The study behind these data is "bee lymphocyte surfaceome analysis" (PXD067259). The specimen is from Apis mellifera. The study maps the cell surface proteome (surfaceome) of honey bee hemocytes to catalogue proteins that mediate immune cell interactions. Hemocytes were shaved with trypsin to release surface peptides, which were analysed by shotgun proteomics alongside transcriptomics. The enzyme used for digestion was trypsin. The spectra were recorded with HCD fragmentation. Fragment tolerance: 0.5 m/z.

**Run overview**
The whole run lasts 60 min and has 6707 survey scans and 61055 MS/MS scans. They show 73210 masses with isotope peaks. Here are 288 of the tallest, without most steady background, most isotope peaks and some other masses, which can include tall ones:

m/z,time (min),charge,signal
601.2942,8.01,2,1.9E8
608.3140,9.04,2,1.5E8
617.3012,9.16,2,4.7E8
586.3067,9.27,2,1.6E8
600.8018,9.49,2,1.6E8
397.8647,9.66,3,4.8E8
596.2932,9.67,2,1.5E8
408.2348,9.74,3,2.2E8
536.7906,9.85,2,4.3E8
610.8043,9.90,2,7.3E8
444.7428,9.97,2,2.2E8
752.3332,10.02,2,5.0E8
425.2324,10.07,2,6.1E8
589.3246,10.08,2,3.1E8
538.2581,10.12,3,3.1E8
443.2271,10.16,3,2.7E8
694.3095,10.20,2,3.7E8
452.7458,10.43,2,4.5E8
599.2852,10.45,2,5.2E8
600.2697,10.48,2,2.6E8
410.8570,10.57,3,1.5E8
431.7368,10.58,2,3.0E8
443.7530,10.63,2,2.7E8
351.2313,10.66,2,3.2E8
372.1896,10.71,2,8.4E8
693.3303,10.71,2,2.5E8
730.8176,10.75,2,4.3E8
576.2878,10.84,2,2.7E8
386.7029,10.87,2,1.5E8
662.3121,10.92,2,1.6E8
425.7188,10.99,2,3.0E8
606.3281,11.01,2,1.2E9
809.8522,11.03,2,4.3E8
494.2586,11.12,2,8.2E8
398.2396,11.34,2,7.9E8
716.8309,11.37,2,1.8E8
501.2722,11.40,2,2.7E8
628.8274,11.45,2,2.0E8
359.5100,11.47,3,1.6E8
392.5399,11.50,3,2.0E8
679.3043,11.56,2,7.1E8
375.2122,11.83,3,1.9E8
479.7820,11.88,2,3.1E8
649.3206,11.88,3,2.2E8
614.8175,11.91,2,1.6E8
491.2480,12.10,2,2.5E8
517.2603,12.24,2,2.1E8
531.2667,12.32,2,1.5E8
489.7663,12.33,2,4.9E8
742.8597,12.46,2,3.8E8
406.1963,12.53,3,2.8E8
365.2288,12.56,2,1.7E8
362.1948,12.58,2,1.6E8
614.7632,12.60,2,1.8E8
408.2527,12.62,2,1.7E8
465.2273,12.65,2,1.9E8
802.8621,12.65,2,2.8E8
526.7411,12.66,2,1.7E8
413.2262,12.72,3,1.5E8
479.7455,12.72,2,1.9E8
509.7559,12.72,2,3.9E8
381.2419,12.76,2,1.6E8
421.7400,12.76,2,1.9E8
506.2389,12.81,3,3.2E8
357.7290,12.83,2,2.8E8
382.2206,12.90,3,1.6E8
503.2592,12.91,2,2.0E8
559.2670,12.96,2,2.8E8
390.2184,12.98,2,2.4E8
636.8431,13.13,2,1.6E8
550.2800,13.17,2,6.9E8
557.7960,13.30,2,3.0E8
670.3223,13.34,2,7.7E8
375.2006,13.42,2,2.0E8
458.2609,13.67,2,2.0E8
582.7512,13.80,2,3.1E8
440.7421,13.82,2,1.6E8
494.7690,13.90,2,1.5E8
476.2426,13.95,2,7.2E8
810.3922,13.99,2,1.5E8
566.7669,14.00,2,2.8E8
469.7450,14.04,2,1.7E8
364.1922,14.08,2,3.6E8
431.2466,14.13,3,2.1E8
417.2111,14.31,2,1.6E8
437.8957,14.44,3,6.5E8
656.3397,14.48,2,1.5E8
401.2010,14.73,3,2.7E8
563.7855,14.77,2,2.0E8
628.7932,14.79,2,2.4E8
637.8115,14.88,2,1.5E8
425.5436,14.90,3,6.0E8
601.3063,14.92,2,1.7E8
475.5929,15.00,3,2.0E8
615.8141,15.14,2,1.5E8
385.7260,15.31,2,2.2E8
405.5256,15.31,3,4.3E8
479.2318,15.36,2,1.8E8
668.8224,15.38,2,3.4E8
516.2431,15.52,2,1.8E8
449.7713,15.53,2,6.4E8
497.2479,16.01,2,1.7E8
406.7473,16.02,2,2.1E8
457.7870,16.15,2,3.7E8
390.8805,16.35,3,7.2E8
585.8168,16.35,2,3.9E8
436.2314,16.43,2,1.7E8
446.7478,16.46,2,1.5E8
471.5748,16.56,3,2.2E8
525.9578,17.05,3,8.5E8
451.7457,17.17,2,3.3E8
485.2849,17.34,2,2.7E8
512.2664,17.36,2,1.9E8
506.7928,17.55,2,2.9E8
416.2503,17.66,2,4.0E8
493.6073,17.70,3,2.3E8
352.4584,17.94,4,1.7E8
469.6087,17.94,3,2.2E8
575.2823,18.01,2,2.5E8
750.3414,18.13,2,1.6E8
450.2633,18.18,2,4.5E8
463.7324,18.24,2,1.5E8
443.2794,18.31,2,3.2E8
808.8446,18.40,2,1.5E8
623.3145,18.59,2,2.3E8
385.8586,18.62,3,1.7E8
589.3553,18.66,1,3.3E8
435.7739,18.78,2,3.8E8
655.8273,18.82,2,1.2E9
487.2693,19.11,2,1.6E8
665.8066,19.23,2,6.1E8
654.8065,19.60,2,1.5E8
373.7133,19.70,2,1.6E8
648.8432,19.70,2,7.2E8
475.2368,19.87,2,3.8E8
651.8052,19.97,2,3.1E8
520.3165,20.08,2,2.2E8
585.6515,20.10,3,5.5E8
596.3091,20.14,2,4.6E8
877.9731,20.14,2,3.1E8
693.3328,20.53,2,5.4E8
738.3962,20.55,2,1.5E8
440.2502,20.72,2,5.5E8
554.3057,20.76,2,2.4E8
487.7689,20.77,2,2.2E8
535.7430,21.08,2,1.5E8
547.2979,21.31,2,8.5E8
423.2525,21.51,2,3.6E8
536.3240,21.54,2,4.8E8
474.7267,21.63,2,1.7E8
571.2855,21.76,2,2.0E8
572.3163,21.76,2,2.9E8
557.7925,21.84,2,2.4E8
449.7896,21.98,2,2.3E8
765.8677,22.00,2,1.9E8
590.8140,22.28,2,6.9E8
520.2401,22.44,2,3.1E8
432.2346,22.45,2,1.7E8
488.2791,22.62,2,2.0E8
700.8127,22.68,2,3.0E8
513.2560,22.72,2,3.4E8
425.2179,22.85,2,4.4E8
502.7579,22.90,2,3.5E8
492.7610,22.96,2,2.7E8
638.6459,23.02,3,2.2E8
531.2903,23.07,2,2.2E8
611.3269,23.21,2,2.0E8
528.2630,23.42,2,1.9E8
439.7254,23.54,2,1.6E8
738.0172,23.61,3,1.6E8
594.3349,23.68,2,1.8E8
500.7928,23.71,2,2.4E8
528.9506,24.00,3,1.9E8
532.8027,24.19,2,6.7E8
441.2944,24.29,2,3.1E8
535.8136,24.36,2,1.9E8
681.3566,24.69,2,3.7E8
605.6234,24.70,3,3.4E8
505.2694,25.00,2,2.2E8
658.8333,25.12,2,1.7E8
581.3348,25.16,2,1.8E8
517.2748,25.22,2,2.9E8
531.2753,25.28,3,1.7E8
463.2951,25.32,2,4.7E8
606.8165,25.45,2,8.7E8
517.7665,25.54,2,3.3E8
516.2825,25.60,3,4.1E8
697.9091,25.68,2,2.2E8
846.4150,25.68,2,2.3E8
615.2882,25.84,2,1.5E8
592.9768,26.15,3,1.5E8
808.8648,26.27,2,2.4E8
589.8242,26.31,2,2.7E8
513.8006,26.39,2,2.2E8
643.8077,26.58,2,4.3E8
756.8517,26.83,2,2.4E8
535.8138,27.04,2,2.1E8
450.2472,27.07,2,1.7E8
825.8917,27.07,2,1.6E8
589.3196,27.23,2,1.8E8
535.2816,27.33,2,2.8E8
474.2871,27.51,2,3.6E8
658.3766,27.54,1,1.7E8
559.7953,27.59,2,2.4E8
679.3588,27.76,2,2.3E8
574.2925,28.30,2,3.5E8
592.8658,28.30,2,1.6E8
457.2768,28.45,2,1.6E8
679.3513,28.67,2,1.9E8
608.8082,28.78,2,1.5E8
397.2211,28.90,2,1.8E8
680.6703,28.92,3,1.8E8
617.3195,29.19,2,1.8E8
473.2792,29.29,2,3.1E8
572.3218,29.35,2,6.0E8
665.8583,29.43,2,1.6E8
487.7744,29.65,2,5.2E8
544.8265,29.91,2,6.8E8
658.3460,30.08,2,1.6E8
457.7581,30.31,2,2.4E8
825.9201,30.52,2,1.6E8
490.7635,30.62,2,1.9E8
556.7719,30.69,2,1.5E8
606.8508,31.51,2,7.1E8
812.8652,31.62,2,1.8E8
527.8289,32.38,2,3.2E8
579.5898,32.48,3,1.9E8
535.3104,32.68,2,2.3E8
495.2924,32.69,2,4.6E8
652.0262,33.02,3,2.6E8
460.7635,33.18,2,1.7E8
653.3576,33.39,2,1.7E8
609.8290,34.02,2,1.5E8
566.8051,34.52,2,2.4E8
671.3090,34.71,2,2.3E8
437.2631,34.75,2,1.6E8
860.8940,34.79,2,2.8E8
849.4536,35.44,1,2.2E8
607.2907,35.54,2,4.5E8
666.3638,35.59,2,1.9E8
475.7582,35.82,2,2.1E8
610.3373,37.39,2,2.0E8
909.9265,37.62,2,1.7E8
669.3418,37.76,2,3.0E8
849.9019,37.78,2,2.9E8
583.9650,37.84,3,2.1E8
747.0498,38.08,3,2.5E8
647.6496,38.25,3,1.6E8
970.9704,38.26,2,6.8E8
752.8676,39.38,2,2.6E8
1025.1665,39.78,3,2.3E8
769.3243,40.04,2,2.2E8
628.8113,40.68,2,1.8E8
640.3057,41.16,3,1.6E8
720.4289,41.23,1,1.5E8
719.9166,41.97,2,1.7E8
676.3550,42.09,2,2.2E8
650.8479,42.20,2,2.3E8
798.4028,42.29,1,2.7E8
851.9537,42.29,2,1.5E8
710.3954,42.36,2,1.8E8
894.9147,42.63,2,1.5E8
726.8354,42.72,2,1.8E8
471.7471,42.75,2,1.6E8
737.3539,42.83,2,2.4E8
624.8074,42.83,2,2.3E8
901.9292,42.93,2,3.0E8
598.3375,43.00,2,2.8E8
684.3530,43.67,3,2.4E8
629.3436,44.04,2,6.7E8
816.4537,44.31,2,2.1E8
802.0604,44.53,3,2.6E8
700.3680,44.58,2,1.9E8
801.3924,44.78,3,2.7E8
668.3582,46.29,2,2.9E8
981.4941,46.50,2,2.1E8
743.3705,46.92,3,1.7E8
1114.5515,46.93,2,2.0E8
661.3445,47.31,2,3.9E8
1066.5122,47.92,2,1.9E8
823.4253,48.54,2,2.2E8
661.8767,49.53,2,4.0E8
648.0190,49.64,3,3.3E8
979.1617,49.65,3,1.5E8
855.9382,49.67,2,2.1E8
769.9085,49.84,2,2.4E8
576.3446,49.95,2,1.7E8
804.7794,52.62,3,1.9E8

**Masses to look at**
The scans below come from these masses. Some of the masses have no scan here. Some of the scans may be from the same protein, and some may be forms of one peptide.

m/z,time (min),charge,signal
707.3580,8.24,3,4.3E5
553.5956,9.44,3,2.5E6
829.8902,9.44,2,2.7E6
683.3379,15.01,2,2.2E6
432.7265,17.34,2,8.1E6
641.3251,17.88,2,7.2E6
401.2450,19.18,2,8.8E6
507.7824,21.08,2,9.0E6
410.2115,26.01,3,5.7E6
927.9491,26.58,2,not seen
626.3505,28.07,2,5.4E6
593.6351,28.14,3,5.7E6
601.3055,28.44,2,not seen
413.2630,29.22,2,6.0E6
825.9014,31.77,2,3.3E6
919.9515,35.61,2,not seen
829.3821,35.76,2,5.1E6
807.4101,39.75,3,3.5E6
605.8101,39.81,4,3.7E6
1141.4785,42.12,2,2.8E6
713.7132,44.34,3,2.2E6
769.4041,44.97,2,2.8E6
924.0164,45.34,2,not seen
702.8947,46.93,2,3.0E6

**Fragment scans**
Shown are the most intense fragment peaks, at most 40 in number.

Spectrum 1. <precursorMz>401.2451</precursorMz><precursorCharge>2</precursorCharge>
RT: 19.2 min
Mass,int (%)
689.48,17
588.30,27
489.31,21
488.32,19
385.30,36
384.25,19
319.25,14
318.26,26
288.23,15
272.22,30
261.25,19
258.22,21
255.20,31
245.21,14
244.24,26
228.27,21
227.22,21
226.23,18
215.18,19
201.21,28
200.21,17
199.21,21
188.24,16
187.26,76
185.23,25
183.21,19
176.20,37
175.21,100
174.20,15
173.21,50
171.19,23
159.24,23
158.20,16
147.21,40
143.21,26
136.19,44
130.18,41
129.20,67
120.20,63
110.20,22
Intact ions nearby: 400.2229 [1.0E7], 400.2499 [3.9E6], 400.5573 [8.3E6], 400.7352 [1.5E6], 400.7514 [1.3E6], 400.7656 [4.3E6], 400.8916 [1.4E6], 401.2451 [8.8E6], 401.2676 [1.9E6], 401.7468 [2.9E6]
Candidate peptides:
1) LSLGLGNK | 0.98
Protein: Insulin-like growth factor-binding protein complex acid labile subunit (LOC100577163, A0A7M7M5Q4)
Peak labels: y1 = 147.21; y2 = 261.25; y3 = 318.26; y5 = 488.32; b2 = 201.21; y1-H2O = 129.20; y2-NH3 = 244.24; b2-H2O = 183.21; a2 = 173.21

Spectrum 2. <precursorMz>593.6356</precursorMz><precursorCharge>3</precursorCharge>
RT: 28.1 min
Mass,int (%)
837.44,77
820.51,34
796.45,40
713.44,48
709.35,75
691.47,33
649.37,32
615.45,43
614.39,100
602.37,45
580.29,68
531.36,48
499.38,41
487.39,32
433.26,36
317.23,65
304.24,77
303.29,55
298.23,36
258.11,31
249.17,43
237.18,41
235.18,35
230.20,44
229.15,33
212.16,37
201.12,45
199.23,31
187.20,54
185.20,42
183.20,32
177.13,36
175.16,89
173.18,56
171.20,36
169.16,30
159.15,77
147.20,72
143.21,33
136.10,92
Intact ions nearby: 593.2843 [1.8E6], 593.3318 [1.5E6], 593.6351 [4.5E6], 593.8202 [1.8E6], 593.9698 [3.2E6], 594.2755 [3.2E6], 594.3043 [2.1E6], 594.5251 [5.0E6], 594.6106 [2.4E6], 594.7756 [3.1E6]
Candidate peptides:
1) KGTLVDVTQQEFEER | 0.99
Protein: Insulin-like growth factor-binding protein complex acid labile subunit (LOC100577163, A0A7M7M5Q4)
Peak labels: y1 = 175.16; y2 = 304.24; y3 = 433.26; y4 = 580.29; y5 = 709.35; y6 = 837.44; b5 = 499.38; b6 = 614.39; b7 = 713.44; b6 13C = 615.45

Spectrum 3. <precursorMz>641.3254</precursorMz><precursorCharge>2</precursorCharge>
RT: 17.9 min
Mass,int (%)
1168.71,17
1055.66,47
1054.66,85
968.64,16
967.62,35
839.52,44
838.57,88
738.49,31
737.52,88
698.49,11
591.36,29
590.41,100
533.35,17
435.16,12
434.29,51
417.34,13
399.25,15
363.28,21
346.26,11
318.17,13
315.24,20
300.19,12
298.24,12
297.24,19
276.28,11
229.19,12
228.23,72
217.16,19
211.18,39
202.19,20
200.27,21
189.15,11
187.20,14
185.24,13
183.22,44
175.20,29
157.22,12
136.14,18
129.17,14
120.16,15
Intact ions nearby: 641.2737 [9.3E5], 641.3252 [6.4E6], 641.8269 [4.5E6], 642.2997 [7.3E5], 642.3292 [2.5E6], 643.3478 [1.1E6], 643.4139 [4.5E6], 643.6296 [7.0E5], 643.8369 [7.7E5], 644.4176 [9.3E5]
Candidate peptides:
1) LNSETFGVASTR | 0.99
Protein: Protein LSM14 homolog A isoform X1 (LOC410015, A0A7M7R3W9)
Peak labels: y1 = 175.20; y2 = 276.28; y3 = 363.28; y4 = 434.29; y5 = 533.35; y6 = 590.41; y7 = 737.52; y8 = 838.57; y9 = 967.62; y10 = 1054.66; y11 = 1168.71; b2 = 228.23; b3 = 315.24; y1-H2O = 157.22; y3-NH3 = 346.26; y4-NH3 = 417.34; b2-NH3 = 211.18; b3-H2O = 297.24; a2 = 200.27; imm F = 120.16; y4 13C = 435.16; y6 13C = 591.36; y7 13C = 738.49; y8 13C = 839.52; y9 13C = 968.64; y10 13C = 1055.66

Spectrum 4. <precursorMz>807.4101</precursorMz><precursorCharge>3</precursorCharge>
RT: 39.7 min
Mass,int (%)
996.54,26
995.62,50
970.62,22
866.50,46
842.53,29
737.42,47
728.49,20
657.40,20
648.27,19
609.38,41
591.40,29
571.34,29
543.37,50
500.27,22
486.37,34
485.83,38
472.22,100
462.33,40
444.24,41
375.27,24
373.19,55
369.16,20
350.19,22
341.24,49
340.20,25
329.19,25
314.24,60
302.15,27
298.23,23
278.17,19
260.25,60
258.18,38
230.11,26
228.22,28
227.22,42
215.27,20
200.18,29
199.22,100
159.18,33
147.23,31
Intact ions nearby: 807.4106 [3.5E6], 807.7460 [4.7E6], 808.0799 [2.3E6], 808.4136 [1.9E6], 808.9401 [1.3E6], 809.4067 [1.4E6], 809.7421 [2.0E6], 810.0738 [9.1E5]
Candidate peptides:
1) ILNLHHNQIDNIEEGAFSDLK | 0.99
Protein: Insulin-like growth factor-binding protein complex acid labile subunit (LOC100577163, A0A7M7M5Q4)
Peak labels: y1 = 147.23; y2 = 260.25; y3 = 375.27; y4 = 462.33; y5 = 609.38; y7 = 737.42; y7++ = 369.16; y8 = 866.50; y9 = 995.62; b2 = 227.22; b3 = 341.24; b6 = 728.49; b8 = 970.62; b8++ = 485.83; a2 = 199.22; b5 or y5-H2O = 591.40; b7 or b14++ = 842.53; y9 13C = 996.54

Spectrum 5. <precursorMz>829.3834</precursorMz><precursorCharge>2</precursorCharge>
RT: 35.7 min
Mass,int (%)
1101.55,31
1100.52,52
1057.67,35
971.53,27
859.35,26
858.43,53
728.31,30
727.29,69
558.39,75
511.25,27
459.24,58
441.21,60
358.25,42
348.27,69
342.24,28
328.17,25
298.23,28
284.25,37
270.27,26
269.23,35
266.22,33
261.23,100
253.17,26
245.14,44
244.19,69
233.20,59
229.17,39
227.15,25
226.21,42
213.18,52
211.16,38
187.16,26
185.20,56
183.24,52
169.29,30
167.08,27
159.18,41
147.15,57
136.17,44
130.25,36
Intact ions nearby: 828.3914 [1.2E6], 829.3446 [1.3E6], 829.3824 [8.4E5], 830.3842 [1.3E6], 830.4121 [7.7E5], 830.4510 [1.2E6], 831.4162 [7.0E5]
Candidate peptides:
1) [+42.0106]-ADETMHMLEPISNK | 0.99
Protein: Myb-binding protein 1A (LOC725618, A0A7M7IJF2)
Peak labels: y1 = 147.15; y2 = 261.23; y3 = 348.27; y5 = 558.39; b2 = 229.17; b3 = 358.25; b4 = 459.24; b6 = 727.29; b7 = 858.43; b8 = 971.53; b9 = 1100.52; b2-H2O = 211.16; b4-H2O = 441.21; b6 13C = 728.31; b7 13C = 859.35; b9 13C = 1101.55

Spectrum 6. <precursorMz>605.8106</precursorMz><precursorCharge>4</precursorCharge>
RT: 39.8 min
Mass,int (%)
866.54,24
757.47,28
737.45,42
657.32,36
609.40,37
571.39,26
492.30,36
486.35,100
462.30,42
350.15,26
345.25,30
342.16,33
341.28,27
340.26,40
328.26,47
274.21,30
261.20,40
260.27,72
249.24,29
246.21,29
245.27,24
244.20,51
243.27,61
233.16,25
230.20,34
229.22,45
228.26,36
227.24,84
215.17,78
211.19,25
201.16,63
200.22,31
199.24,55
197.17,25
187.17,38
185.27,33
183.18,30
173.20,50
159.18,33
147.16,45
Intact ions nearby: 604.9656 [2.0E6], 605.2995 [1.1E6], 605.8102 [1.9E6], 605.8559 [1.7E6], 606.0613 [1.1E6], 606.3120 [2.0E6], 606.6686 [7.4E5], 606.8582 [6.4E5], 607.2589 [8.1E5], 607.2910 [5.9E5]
The same neutral mass as scan 4, at another charge and at about the same time. Shared peaks include that scan's b2, y1, y2, y4, y5, y7 and y8.
Candidate peptides:
1) ILNLHHNQIDNIEEGAFSDLK | 0.99
Protein: Insulin-like growth factor-binding protein complex acid labile subunit (LOC100577163, A0A7M7M5Q4)
Peak labels: y1 = 147.16; y2 = 260.27; y4 = 462.30; y5 = 609.40; y7 = 737.45; y8 = 866.54; b2 = 227.24; b11++ = 657.32; a2 = 199.24

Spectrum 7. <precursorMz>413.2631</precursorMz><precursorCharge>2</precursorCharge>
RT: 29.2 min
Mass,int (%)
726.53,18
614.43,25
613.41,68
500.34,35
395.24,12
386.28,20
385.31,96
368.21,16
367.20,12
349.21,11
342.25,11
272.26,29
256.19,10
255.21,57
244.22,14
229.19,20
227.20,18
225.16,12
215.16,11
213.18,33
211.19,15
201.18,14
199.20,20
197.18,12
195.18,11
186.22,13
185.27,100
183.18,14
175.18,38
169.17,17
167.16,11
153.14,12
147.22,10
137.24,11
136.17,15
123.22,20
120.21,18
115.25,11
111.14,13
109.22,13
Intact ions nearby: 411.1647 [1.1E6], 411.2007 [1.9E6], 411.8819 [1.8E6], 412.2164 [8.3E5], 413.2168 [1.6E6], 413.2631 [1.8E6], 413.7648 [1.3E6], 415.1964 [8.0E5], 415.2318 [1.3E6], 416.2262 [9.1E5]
Candidate peptides:
1) VLLDLPR | 0.99
Protein: Myb-binding protein 1A (LOC725618, A0A7M7IJF2)
Peak labels: y1 = 175.18; y2 = 272.26; y3 = 385.31; y4 = 500.34; y5 = 613.41; y6 = 726.53; b2 = 213.18; y2-NH3 = 255.21; y3-H2O = 367.20; b2-H2O = 195.18; a2 = 185.27; y3 13C = 386.28; y5 13C = 614.43

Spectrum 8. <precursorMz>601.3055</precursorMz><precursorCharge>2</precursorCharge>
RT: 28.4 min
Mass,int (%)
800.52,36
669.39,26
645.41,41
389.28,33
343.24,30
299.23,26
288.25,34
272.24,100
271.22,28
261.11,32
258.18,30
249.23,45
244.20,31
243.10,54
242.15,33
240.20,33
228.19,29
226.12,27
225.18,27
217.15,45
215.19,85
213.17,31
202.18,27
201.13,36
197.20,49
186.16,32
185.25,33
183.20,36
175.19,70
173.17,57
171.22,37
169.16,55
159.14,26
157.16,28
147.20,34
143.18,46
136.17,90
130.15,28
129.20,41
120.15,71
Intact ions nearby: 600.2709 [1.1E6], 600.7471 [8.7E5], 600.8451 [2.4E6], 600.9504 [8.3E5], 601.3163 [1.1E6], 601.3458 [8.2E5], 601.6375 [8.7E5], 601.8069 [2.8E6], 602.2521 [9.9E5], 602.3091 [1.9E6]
Candidate peptides:
1) GLQEEIDEIR | 0.70
2) RNRWDETPK | 0.05
3) none of these | 0.25
The fragments do not clearly separate these candidates.
Protein: Protein MTO1 homolog, mitochondrial (LOC410941, A0A7M7R6K7), if the peptide is right
Peak labels under the best match: y1 = 175.19; y2 = 288.25; y5 = 645.41; b2 = 171.22; b3 = 299.23; y1-H2O = 157.16; a2 = 143.18; a3 or y2-NH3 = 271.22

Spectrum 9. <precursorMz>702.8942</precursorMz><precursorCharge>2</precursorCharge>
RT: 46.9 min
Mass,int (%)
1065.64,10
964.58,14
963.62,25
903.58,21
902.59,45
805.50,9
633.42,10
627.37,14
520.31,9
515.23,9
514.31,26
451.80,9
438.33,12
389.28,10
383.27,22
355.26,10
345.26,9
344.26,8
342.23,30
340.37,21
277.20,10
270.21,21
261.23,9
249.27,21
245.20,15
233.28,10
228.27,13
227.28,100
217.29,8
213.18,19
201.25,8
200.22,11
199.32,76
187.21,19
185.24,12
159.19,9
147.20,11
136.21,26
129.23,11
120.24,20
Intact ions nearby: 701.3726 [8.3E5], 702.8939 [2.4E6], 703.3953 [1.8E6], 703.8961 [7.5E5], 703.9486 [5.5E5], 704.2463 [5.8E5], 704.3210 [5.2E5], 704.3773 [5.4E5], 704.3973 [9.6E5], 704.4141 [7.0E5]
Candidate peptides:
1) LILYPGDLMIEK | 0.99
Protein: Myb-binding protein 1A (LOC725618, A0A7M7IJF2)
Peak labels: y1 = 147.20; y3 = 389.28; y4 = 520.31; y5 = 633.42; y7 = 805.50; y8 = 902.59; y8++ = 451.80; y9 = 1065.64; b2 = 227.28; b3 = 340.37; y1-H2O = 129.23; a2 = 199.32; imm Y = 136.21; y8 13C = 903.58

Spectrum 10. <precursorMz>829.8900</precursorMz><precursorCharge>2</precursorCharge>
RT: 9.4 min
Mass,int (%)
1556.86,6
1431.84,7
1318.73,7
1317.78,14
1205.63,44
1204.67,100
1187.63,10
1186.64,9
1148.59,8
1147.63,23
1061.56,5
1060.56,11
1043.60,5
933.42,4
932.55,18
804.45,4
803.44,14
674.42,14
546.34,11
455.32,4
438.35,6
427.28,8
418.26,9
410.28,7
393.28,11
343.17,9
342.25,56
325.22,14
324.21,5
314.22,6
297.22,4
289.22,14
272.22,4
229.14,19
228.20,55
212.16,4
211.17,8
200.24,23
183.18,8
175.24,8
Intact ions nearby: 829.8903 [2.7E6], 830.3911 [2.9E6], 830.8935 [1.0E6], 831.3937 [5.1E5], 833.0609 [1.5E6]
Candidate peptides:
1) LNNIGSQEEQQENR | 0.99
Protein: Myb-binding protein 1A (LOC725618, A0A7M7IJF2)
Peak labels: y1 = 175.24; y2 = 289.22; y3 = 418.26; y4 = 546.34; y5 = 674.42; y6 = 803.44; y7 = 932.55; y8 = 1060.56; y9 = 1147.63; y10 = 1204.67; y11 = 1317.78; y12 = 1431.84; b2 = 228.20; b3 = 342.25; b4 = 455.32; y2-NH3 = 272.22; y8-NH3 = 1043.60; y10-H2O = 1186.64; y10-NH3 = 1187.63; b2-NH3 = 211.17; b3-H2O = 324.21; b3-NH3 = 325.22; b4-NH3 = 438.35; a2 = 200.24; a3 = 314.22; a4 = 427.28; y6 13C = 804.45; y7 13C = 933.42; y8 13C = 1061.56; y9 13C = 1148.59; y10 13C = 1205.63; y11 13C = 1318.73

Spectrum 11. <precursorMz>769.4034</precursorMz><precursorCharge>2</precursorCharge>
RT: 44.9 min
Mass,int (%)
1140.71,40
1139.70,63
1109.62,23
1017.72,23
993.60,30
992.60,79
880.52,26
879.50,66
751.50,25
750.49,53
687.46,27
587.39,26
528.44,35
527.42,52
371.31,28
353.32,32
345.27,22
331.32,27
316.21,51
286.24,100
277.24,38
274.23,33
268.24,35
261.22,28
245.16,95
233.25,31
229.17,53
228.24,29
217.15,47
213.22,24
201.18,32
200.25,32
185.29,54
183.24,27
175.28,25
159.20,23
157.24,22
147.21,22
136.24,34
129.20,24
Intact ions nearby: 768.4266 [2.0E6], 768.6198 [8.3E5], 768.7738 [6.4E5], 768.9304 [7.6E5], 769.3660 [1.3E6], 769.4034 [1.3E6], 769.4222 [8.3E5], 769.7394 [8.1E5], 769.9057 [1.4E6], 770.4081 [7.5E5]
Candidate peptides:
1) LDGLFLEYNQLGR | 0.99
Protein: Insulin-like growth factor-binding protein complex acid labile subunit (LOC100577163, A0A7M7M5Q4)
Peak labels: y1 = 175.28; y3 = 345.27; y5 = 587.39; y6 = 750.49; y7 = 879.50; y8 = 992.60; y9 = 1139.70; b2 = 229.17; b3 = 286.24; y1-H2O = 157.24; b3-H2O = 268.24; a4 = 371.31; imm Y = 136.24; y6 13C = 751.50; y7 13C = 880.52; y8 13C = 993.60; y9 13C = 1140.71

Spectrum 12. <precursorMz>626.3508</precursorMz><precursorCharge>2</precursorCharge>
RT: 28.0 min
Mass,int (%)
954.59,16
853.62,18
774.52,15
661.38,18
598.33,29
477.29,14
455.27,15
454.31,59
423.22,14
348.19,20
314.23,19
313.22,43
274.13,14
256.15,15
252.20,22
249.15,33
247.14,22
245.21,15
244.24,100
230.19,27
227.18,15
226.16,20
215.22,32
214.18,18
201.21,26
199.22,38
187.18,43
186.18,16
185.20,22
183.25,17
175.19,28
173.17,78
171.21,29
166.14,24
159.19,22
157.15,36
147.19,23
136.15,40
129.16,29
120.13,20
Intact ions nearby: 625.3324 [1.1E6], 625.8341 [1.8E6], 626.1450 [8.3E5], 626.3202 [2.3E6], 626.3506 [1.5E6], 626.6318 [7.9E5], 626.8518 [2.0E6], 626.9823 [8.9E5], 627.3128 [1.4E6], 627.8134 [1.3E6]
Candidate peptides:
1) SLPTANVDPLPK | 0.99
Protein: Protein LSM14 homolog A isoform X1 (LOC410015, A0A7M7R3W9)
Peak labels: y1 = 147.19; y2 = 244.24; y4 = 454.31; y8 = 853.62; y9 = 954.59; b2 = 201.21; y1-H2O = 129.16; y2-H2O = 226.16; b2-H2O = 183.25; a2 = 173.17; y4 13C = 455.27

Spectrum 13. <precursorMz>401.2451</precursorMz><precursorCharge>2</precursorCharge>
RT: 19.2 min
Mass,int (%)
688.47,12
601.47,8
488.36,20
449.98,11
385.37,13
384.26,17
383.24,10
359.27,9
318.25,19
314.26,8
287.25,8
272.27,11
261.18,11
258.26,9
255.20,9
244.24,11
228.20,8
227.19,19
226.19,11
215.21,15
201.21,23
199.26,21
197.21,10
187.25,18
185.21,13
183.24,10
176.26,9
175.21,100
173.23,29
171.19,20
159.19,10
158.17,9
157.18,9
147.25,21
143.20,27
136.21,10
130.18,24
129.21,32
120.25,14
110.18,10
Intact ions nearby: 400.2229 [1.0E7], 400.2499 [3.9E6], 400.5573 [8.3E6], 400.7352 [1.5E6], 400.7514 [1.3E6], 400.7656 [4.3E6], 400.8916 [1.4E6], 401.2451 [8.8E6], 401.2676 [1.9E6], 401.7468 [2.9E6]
The same precursor as scan 1 and at about the same time. Recurring here: that scan's b2, y1, y2, y3 and y5.
Candidate peptides:
1) LSLGLGNK | 0.99
Protein: Insulin-like growth factor-binding protein complex acid labile subunit (LOC100577163, A0A7M7M5Q4)
Peak labels: y1 = 147.25; y2 = 261.18; y3 = 318.25; y5 = 488.36; y6 = 601.47; y7 = 688.47; b2 = 201.21; b3 = 314.26; y1-H2O = 129.21; y2-NH3 = 244.24; b2-H2O = 183.24; a2 = 173.23

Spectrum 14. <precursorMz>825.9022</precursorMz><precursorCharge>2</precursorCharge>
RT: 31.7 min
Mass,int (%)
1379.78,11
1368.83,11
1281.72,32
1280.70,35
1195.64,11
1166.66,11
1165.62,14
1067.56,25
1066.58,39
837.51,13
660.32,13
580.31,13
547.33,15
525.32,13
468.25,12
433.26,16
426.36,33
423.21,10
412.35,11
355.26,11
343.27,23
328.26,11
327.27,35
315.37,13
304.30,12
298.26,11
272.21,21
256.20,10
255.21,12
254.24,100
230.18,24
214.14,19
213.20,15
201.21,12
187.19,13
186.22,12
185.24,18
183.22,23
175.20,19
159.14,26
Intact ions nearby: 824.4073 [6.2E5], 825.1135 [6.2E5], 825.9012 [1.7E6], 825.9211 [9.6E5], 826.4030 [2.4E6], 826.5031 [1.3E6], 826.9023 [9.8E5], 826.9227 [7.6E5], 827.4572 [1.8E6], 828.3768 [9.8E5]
Relative to scan 2, the neutral mass is about 128.10 Da lighter. The peaks in common include that scan's y1, y2, y3, y4 and y6.
Candidate peptides:
1) GTLVDVTQQEFEER | 0.99
Protein: Insulin-like growth factor-binding protein complex acid labile subunit (LOC100577163, A0A7M7M5Q4)
Peak labels: y1 = 175.20; y2 = 304.30; y3 = 433.26; y4 = 580.31; y6 = 837.51; y8 = 1066.58; y9 = 1165.62; y10 = 1280.70; y11 = 1379.78; b2 = 159.14; b3 = 272.21; b3-H2O = 254.24; b5-H2O = 468.25; a4 = 343.27; y8 13C = 1067.56; y9 13C = 1166.66; y10 13C = 1281.72

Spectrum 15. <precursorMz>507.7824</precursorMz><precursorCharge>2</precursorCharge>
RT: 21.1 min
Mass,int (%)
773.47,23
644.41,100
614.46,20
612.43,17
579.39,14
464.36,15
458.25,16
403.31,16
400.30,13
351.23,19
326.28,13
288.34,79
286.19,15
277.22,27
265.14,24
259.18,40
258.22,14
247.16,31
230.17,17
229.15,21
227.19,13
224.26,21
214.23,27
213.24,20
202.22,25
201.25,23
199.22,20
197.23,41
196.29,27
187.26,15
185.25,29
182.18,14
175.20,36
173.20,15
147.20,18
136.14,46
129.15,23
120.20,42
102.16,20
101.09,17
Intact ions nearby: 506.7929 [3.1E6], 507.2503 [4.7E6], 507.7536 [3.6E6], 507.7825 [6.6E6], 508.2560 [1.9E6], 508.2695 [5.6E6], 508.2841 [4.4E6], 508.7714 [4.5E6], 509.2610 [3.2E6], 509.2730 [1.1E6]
Candidate peptides:
1) QLEQLDLR | 0.99
Protein: Insulin-like growth factor-binding protein complex acid labile subunit (LOC100577163, A0A7M7M5Q4)
Peak labels: y1 = 175.20; y2 = 288.34; y3 = 403.31; y5 = 644.41; y6 = 773.47; b5 = 612.43; b2-H2O = 224.26; a1 = 101.09; a2 = 214.23

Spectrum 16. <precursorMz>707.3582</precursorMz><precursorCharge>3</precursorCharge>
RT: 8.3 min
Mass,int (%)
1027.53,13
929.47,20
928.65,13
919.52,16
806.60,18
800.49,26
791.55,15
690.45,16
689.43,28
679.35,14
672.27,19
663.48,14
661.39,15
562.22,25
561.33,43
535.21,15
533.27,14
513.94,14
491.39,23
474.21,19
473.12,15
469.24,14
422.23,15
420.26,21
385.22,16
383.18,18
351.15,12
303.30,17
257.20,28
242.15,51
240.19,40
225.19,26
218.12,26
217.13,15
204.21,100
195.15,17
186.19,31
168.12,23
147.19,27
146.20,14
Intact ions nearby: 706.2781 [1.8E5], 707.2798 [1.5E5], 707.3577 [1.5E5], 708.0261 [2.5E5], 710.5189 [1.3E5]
Candidate peptides:
1) IQVGHQQQQQQQQSGNVGK | 0.99
Protein: Protein LSM14 homolog A isoform X1 (LOC410015, A0A7M7R3W9)
Peak labels: y1 = 147.19; y2 = 204.21; y3 = 303.30; y5 = 474.21; y6 = 561.33; y7 = 689.43; b2 = 242.15; b5 = 535.21; b6 = 663.48; b7 = 791.55; b8 = 919.52; y2-H2O = 186.19; y8-NH3 = 800.49; b2-NH3 = 225.19; y7 13C = 690.45

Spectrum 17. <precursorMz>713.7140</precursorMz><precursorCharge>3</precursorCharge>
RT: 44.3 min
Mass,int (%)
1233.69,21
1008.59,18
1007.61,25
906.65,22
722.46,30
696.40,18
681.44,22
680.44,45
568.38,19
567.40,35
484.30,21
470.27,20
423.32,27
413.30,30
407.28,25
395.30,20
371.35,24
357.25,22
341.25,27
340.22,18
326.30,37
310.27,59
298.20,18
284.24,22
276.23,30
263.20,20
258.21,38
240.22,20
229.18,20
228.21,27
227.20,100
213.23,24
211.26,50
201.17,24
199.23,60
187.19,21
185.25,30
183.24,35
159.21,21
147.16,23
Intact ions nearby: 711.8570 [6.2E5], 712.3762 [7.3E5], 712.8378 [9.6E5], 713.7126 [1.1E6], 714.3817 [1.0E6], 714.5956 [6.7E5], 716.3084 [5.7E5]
Candidate peptides:
1) KEPLVLPEPEGEVTTLMEK | 0.99
Protein: Protein held out wings isoform X1 (LOC725878, A0A7M7MGP9)
Peak labels: y1 = 147.16; y2 = 276.23; y3 = 407.28; y6 = 722.46; y9 = 1007.61; y11 = 1233.69; b2 = 258.21; b5 = 567.40; b5++ = 284.24; b6 = 680.44; b8 = 906.65; b2-H2O = 240.22; b6 13C = 681.44; y9 13C = 1008.59

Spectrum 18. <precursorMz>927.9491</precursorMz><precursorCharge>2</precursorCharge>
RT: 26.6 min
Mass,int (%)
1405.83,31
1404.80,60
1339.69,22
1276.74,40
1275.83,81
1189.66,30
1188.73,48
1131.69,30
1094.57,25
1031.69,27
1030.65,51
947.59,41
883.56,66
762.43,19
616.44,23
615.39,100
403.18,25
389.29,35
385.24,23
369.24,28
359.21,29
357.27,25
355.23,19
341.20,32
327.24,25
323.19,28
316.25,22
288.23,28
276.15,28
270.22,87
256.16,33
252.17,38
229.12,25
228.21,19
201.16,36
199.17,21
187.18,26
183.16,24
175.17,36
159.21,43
Candidate peptides:
1) ISSVESGTFGQM[+15.9949]PELTR | 0.99
Protein: Insulin-like growth factor-binding protein complex acid labile subunit (LOC100577163, A0A7M7M5Q4)
Peak labels: y1 = 175.17; y2 = 276.15; y3 = 389.29; y5 = 615.39; y6 = 762.43; y8 = 947.59; y9 = 1094.57; y12 = 1339.69; b2 = 201.16; b3 = 288.23; b2-H2O = 183.16; b3-H2O = 270.22; b4-H2O = 369.24; a4 = 359.21; y5 13C = 616.44

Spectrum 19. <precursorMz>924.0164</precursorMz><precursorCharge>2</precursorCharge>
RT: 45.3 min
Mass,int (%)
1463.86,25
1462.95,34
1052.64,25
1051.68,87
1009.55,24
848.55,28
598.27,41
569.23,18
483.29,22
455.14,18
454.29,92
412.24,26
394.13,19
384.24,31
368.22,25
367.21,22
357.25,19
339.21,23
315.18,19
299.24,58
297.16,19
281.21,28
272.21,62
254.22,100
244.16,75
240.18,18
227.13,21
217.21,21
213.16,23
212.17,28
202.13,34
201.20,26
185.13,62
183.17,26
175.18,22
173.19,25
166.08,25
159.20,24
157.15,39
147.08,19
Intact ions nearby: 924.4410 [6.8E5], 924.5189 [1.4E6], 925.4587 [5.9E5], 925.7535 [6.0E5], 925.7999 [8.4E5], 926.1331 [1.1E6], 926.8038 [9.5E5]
Candidate peptides:
1) AISIPNSLPTANVDPLPK | 0.99
Protein: Protein LSM14 homolog A isoform X1 (LOC410015, A0A7M7R3W9)
Peak labels: y1 = 147.08; y3 = 357.25; y4 = 454.29; y5 = 569.23; y10 = 1051.68; y14 = 1462.95; b2 = 185.13; b3 = 272.21; y2-NH3 = 227.13; y3-H2O = 339.21; b3-H2O = 254.22; b4-H2O = 367.21; b4-NH3 = 368.22; a2 = 157.15; y2 or a3 = 244.16; y4 13C = 455.14; y10 13C = 1052.64; y14 13C = 1463.86

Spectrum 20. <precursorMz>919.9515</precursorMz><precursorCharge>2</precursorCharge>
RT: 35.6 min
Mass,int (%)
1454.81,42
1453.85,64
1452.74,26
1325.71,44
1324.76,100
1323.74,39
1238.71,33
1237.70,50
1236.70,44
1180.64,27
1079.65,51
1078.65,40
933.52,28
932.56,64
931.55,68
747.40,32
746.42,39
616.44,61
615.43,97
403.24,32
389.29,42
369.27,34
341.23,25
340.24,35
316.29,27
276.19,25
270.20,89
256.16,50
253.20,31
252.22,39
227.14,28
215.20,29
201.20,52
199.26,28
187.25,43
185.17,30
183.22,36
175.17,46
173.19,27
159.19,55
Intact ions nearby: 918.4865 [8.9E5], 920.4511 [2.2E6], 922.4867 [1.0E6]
Compared with scan 18, the neutral mass is about 16.00 Da lighter. The peaks in common include that scan's b2, y1, y2, y3 and y5. Shifted by that mass: that scan's y6 to 746.42, y8 to 931.55, y9 to 1078.65, y12 to 1323.74.
Candidate peptides:
1) ISSVESGTFGQMPELTR | 0.99
Protein: Insulin-like growth factor-binding protein complex acid labile subunit (LOC100577163, A0A7M7M5Q4)
Peak labels: y1 = 175.17; y2 = 276.19; y3 = 389.29; y5 = 615.43; y6 = 746.42; y8 = 931.55; y9 = 1078.65; y11 = 1236.70; y12 = 1323.74; y13 = 1452.74; b2 = 201.20; b2-H2O = 183.22; b3-H2O = 270.20; b4-H2O = 369.27; a2 = 173.19

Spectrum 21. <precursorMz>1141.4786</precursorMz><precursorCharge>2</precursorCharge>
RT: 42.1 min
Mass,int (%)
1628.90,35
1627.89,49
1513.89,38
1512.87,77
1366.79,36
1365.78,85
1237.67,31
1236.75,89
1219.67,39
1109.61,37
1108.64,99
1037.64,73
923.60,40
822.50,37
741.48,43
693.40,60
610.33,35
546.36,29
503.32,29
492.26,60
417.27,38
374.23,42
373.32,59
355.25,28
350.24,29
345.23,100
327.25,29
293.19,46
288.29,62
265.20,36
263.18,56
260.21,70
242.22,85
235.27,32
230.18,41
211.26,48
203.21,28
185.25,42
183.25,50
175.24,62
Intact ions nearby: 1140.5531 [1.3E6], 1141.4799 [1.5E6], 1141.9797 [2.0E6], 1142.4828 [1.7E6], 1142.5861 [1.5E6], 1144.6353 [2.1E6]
Candidate peptides:
1) FDNDYDFEQANTEFEELR | 0.99
Protein: Protein LSM14 homolog A isoform X1 (LOC410015, A0A7M7R3W9)
Peak labels: y1 = 175.24; y2 = 288.29; y3 = 417.27; y4 = 546.36; y5 = 693.40; y6 = 822.50; y7 = 923.60; y8 = 1037.64; y9 = 1108.64; y10 = 1236.75; y11 = 1365.78; y12 = 1512.87; y13 = 1627.89; b2 = 263.18; b4 = 492.26; a2 = 235.27; y9 13C = 1109.61; y10 13C = 1237.67; y11 13C = 1366.79; y12 13C = 1513.89; y13 13C = 1628.90

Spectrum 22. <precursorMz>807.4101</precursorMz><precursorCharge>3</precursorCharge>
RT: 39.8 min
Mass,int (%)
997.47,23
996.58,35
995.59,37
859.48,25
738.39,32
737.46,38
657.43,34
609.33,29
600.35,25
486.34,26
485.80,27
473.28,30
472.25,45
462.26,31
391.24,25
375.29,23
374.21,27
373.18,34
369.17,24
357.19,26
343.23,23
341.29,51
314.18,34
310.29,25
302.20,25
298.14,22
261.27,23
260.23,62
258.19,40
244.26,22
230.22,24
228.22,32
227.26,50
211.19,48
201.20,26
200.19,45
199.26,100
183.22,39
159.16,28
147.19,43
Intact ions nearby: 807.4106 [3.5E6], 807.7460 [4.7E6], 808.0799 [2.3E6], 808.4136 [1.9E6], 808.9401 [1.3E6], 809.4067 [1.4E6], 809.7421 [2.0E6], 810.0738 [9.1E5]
Same precursor as scan 4 and at about the same time. Shared peaks include scan 4's y1, y2, y3, y4, y5, y7, y7++ and y9.
Candidate peptides:
1) ILNLHHNQIDNIEEGAFSDLK | 0.99
Protein: Insulin-like growth factor-binding protein complex acid labile subunit (LOC100577163, A0A7M7M5Q4)
Peak labels: y1 = 147.19; y2 = 260.23; y3 = 375.29; y4 = 462.26; y5 = 609.33; y7 = 737.46; y7++ = 369.17; y9 = 995.59; b2 = 227.26; b3 = 341.29; b8++ = 485.80; y3-H2O = 357.19; a2 = 199.26

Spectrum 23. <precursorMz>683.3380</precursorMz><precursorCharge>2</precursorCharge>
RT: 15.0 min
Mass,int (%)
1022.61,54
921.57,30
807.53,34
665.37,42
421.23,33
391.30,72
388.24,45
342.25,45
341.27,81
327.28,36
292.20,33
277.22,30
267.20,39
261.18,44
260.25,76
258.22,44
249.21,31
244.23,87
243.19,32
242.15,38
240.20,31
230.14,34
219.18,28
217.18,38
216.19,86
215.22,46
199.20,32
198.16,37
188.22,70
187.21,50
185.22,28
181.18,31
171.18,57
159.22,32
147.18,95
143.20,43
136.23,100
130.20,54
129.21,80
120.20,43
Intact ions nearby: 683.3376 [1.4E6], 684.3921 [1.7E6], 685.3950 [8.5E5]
Candidate peptides:
1) NTQTNSDTIMLK | 0.99
Protein: Myb-binding protein 1A (LOC725618, A0A7M7IJF2)
Peak labels: y1 = 147.18; y2 = 260.25; y3 = 391.30; y7 = 807.53; y8 = 921.57; y9 = 1022.61; b2 = 216.19; b2-H2O = 198.16; a2 = 188.22

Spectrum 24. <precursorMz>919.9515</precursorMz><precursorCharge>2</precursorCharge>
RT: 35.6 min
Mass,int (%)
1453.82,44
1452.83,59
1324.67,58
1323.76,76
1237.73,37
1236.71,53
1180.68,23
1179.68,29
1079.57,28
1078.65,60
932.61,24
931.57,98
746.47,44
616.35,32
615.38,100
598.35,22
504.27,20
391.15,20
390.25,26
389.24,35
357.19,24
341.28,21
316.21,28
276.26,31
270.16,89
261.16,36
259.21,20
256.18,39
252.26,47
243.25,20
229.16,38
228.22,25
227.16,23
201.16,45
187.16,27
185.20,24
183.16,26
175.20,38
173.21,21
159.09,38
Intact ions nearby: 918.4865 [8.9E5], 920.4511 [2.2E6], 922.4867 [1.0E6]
Same precursor as scan 20 and at about the same time. Shared peaks include scan 20's y3, y5, y6, y8, y9, y11, y12 and y13.
Candidate peptides:
1) ISSVESGTFGQMPELTR | 0.99
Protein: Insulin-like growth factor-binding protein complex acid labile subunit (LOC100577163, A0A7M7M5Q4)
Peak labels: y1 = 175.20; y2 = 276.26; y3 = 389.24; y5 = 615.38; y6 = 746.47; y8 = 931.57; y9 = 1078.65; y10 = 1179.68; y11 = 1236.71; y12 = 1323.76; y13 = 1452.83; b2 = 201.16; y2-NH3 = 259.21; y5-NH3 = 598.35; b2-H2O = 183.16; b3-H2O = 270.16; a2 = 173.21; y5 13C = 616.35; y8 13C = 932.61; y9 13C = 1079.57; y10 13C = 1180.68; y11 13C = 1237.73; y12 13C = 1324.67; y13 13C = 1453.82

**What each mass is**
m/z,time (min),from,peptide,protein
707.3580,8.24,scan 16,IQVGHQQQQQQQQSGNVGK,Protein LSM14 homolog A isoform X1 (A0A7M7R3W9)
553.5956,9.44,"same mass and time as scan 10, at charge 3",LNNIGSQEEQQENR,Myb-binding protein 1A (A0A7M7IJF2)
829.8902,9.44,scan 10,LNNIGSQEEQQENR,Myb-binding protein 1A (A0A7M7IJF2)
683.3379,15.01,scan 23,NTQTNSDTIMLK,Myb-binding protein 1A (A0A7M7IJF2)
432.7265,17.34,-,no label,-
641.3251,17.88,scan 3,LNSETFGVASTR,Protein LSM14 homolog A isoform X1 (A0A7M7R3W9)
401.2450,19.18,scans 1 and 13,LSLGLGNK,Insulin-like growth factor-binding protein complex acid labile subunit (A0A7M7M5Q4)
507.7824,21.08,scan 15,QLEQLDLR,Insulin-like growth factor-binding protein complex acid labile subunit (A0A7M7M5Q4)
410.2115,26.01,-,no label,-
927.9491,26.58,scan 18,ISSVESGTFGQM[+15.9949]PELTR,Insulin-like growth factor-binding protein complex acid labile subunit (A0A7M7M5Q4)
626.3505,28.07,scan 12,SLPTANVDPLPK,Protein LSM14 homolog A isoform X1 (A0A7M7R3W9)
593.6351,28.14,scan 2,KGTLVDVTQQEFEER,Insulin-like growth factor-binding protein complex acid labile subunit (A0A7M7M5Q4)
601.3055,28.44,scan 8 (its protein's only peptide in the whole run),GLQEEIDEIR (uncertain),"Protein MTO1 homolog, mitochondrial (A0A7M7R6K7), if the peptide is right (rests on one peptide)"
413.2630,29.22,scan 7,VLLDLPR,Myb-binding protein 1A (A0A7M7IJF2)
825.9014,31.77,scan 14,GTLVDVTQQEFEER,Insulin-like growth factor-binding protein complex acid labile subunit (A0A7M7M5Q4)
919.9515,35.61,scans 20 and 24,ISSVESGTFGQMPELTR,Insulin-like growth factor-binding protein complex acid labile subunit (A0A7M7M5Q4)
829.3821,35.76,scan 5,[+42.0106]-ADETMHMLEPISNK,Myb-binding protein 1A (A0A7M7IJF2)
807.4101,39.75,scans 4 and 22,ILNLHHNQIDNIEEGAFSDLK,Insulin-like growth factor-binding protein complex acid labile subunit (A0A7M7M5Q4)
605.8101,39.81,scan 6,ILNLHHNQIDNIEEGAFSDLK,Insulin-like growth factor-binding protein complex acid labile subunit (A0A7M7M5Q4)
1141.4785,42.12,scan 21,FDNDYDFEQANTEFEELR,Protein LSM14 homolog A isoform X1 (A0A7M7R3W9)
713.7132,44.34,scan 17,KEPLVLPEPEGEVTTLMEK,Protein held out wings isoform X1 (A0A7M7MGP9)
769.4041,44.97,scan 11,LDGLFLEYNQLGR,Insulin-like growth factor-binding protein complex acid labile subunit (A0A7M7M5Q4)
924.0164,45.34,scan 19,AISIPNSLPTANVDPLPK,Protein LSM14 homolog A isoform X1 (A0A7M7R3W9)
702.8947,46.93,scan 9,LILYPGDLMIEK,Myb-binding protein 1A (A0A7M7IJF2)

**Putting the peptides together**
- Scans 1, 2, 4, 6, 11, 13, 14, 15, 18, 20, 22 and 24: 7 peptides of Insulin-like growth factor-binding protein complex acid labile subunit (LOC100577163, A0A7M7M5Q4). These scans cover residues 88-102, 126-133, 230-246, 268-280 and 294-322 of its 392 residues.
- Scans 3, 12, 16, 19 and 21: 5 peptides of Protein LSM14 homolog A isoform X1 (LOC410015, A0A7M7R3W9). These scans cover residues 165-182, 219-237, 333-350 and 423-434 of its 509 residues.
- Scans 5, 7, 9, 10 and 23: 5 peptides of Myb-binding protein 1A (LOC725618, A0A7M7IJF2). These scans cover residues 2-15, 255-261, 381-392 and 1136-1161 of its 1255 residues.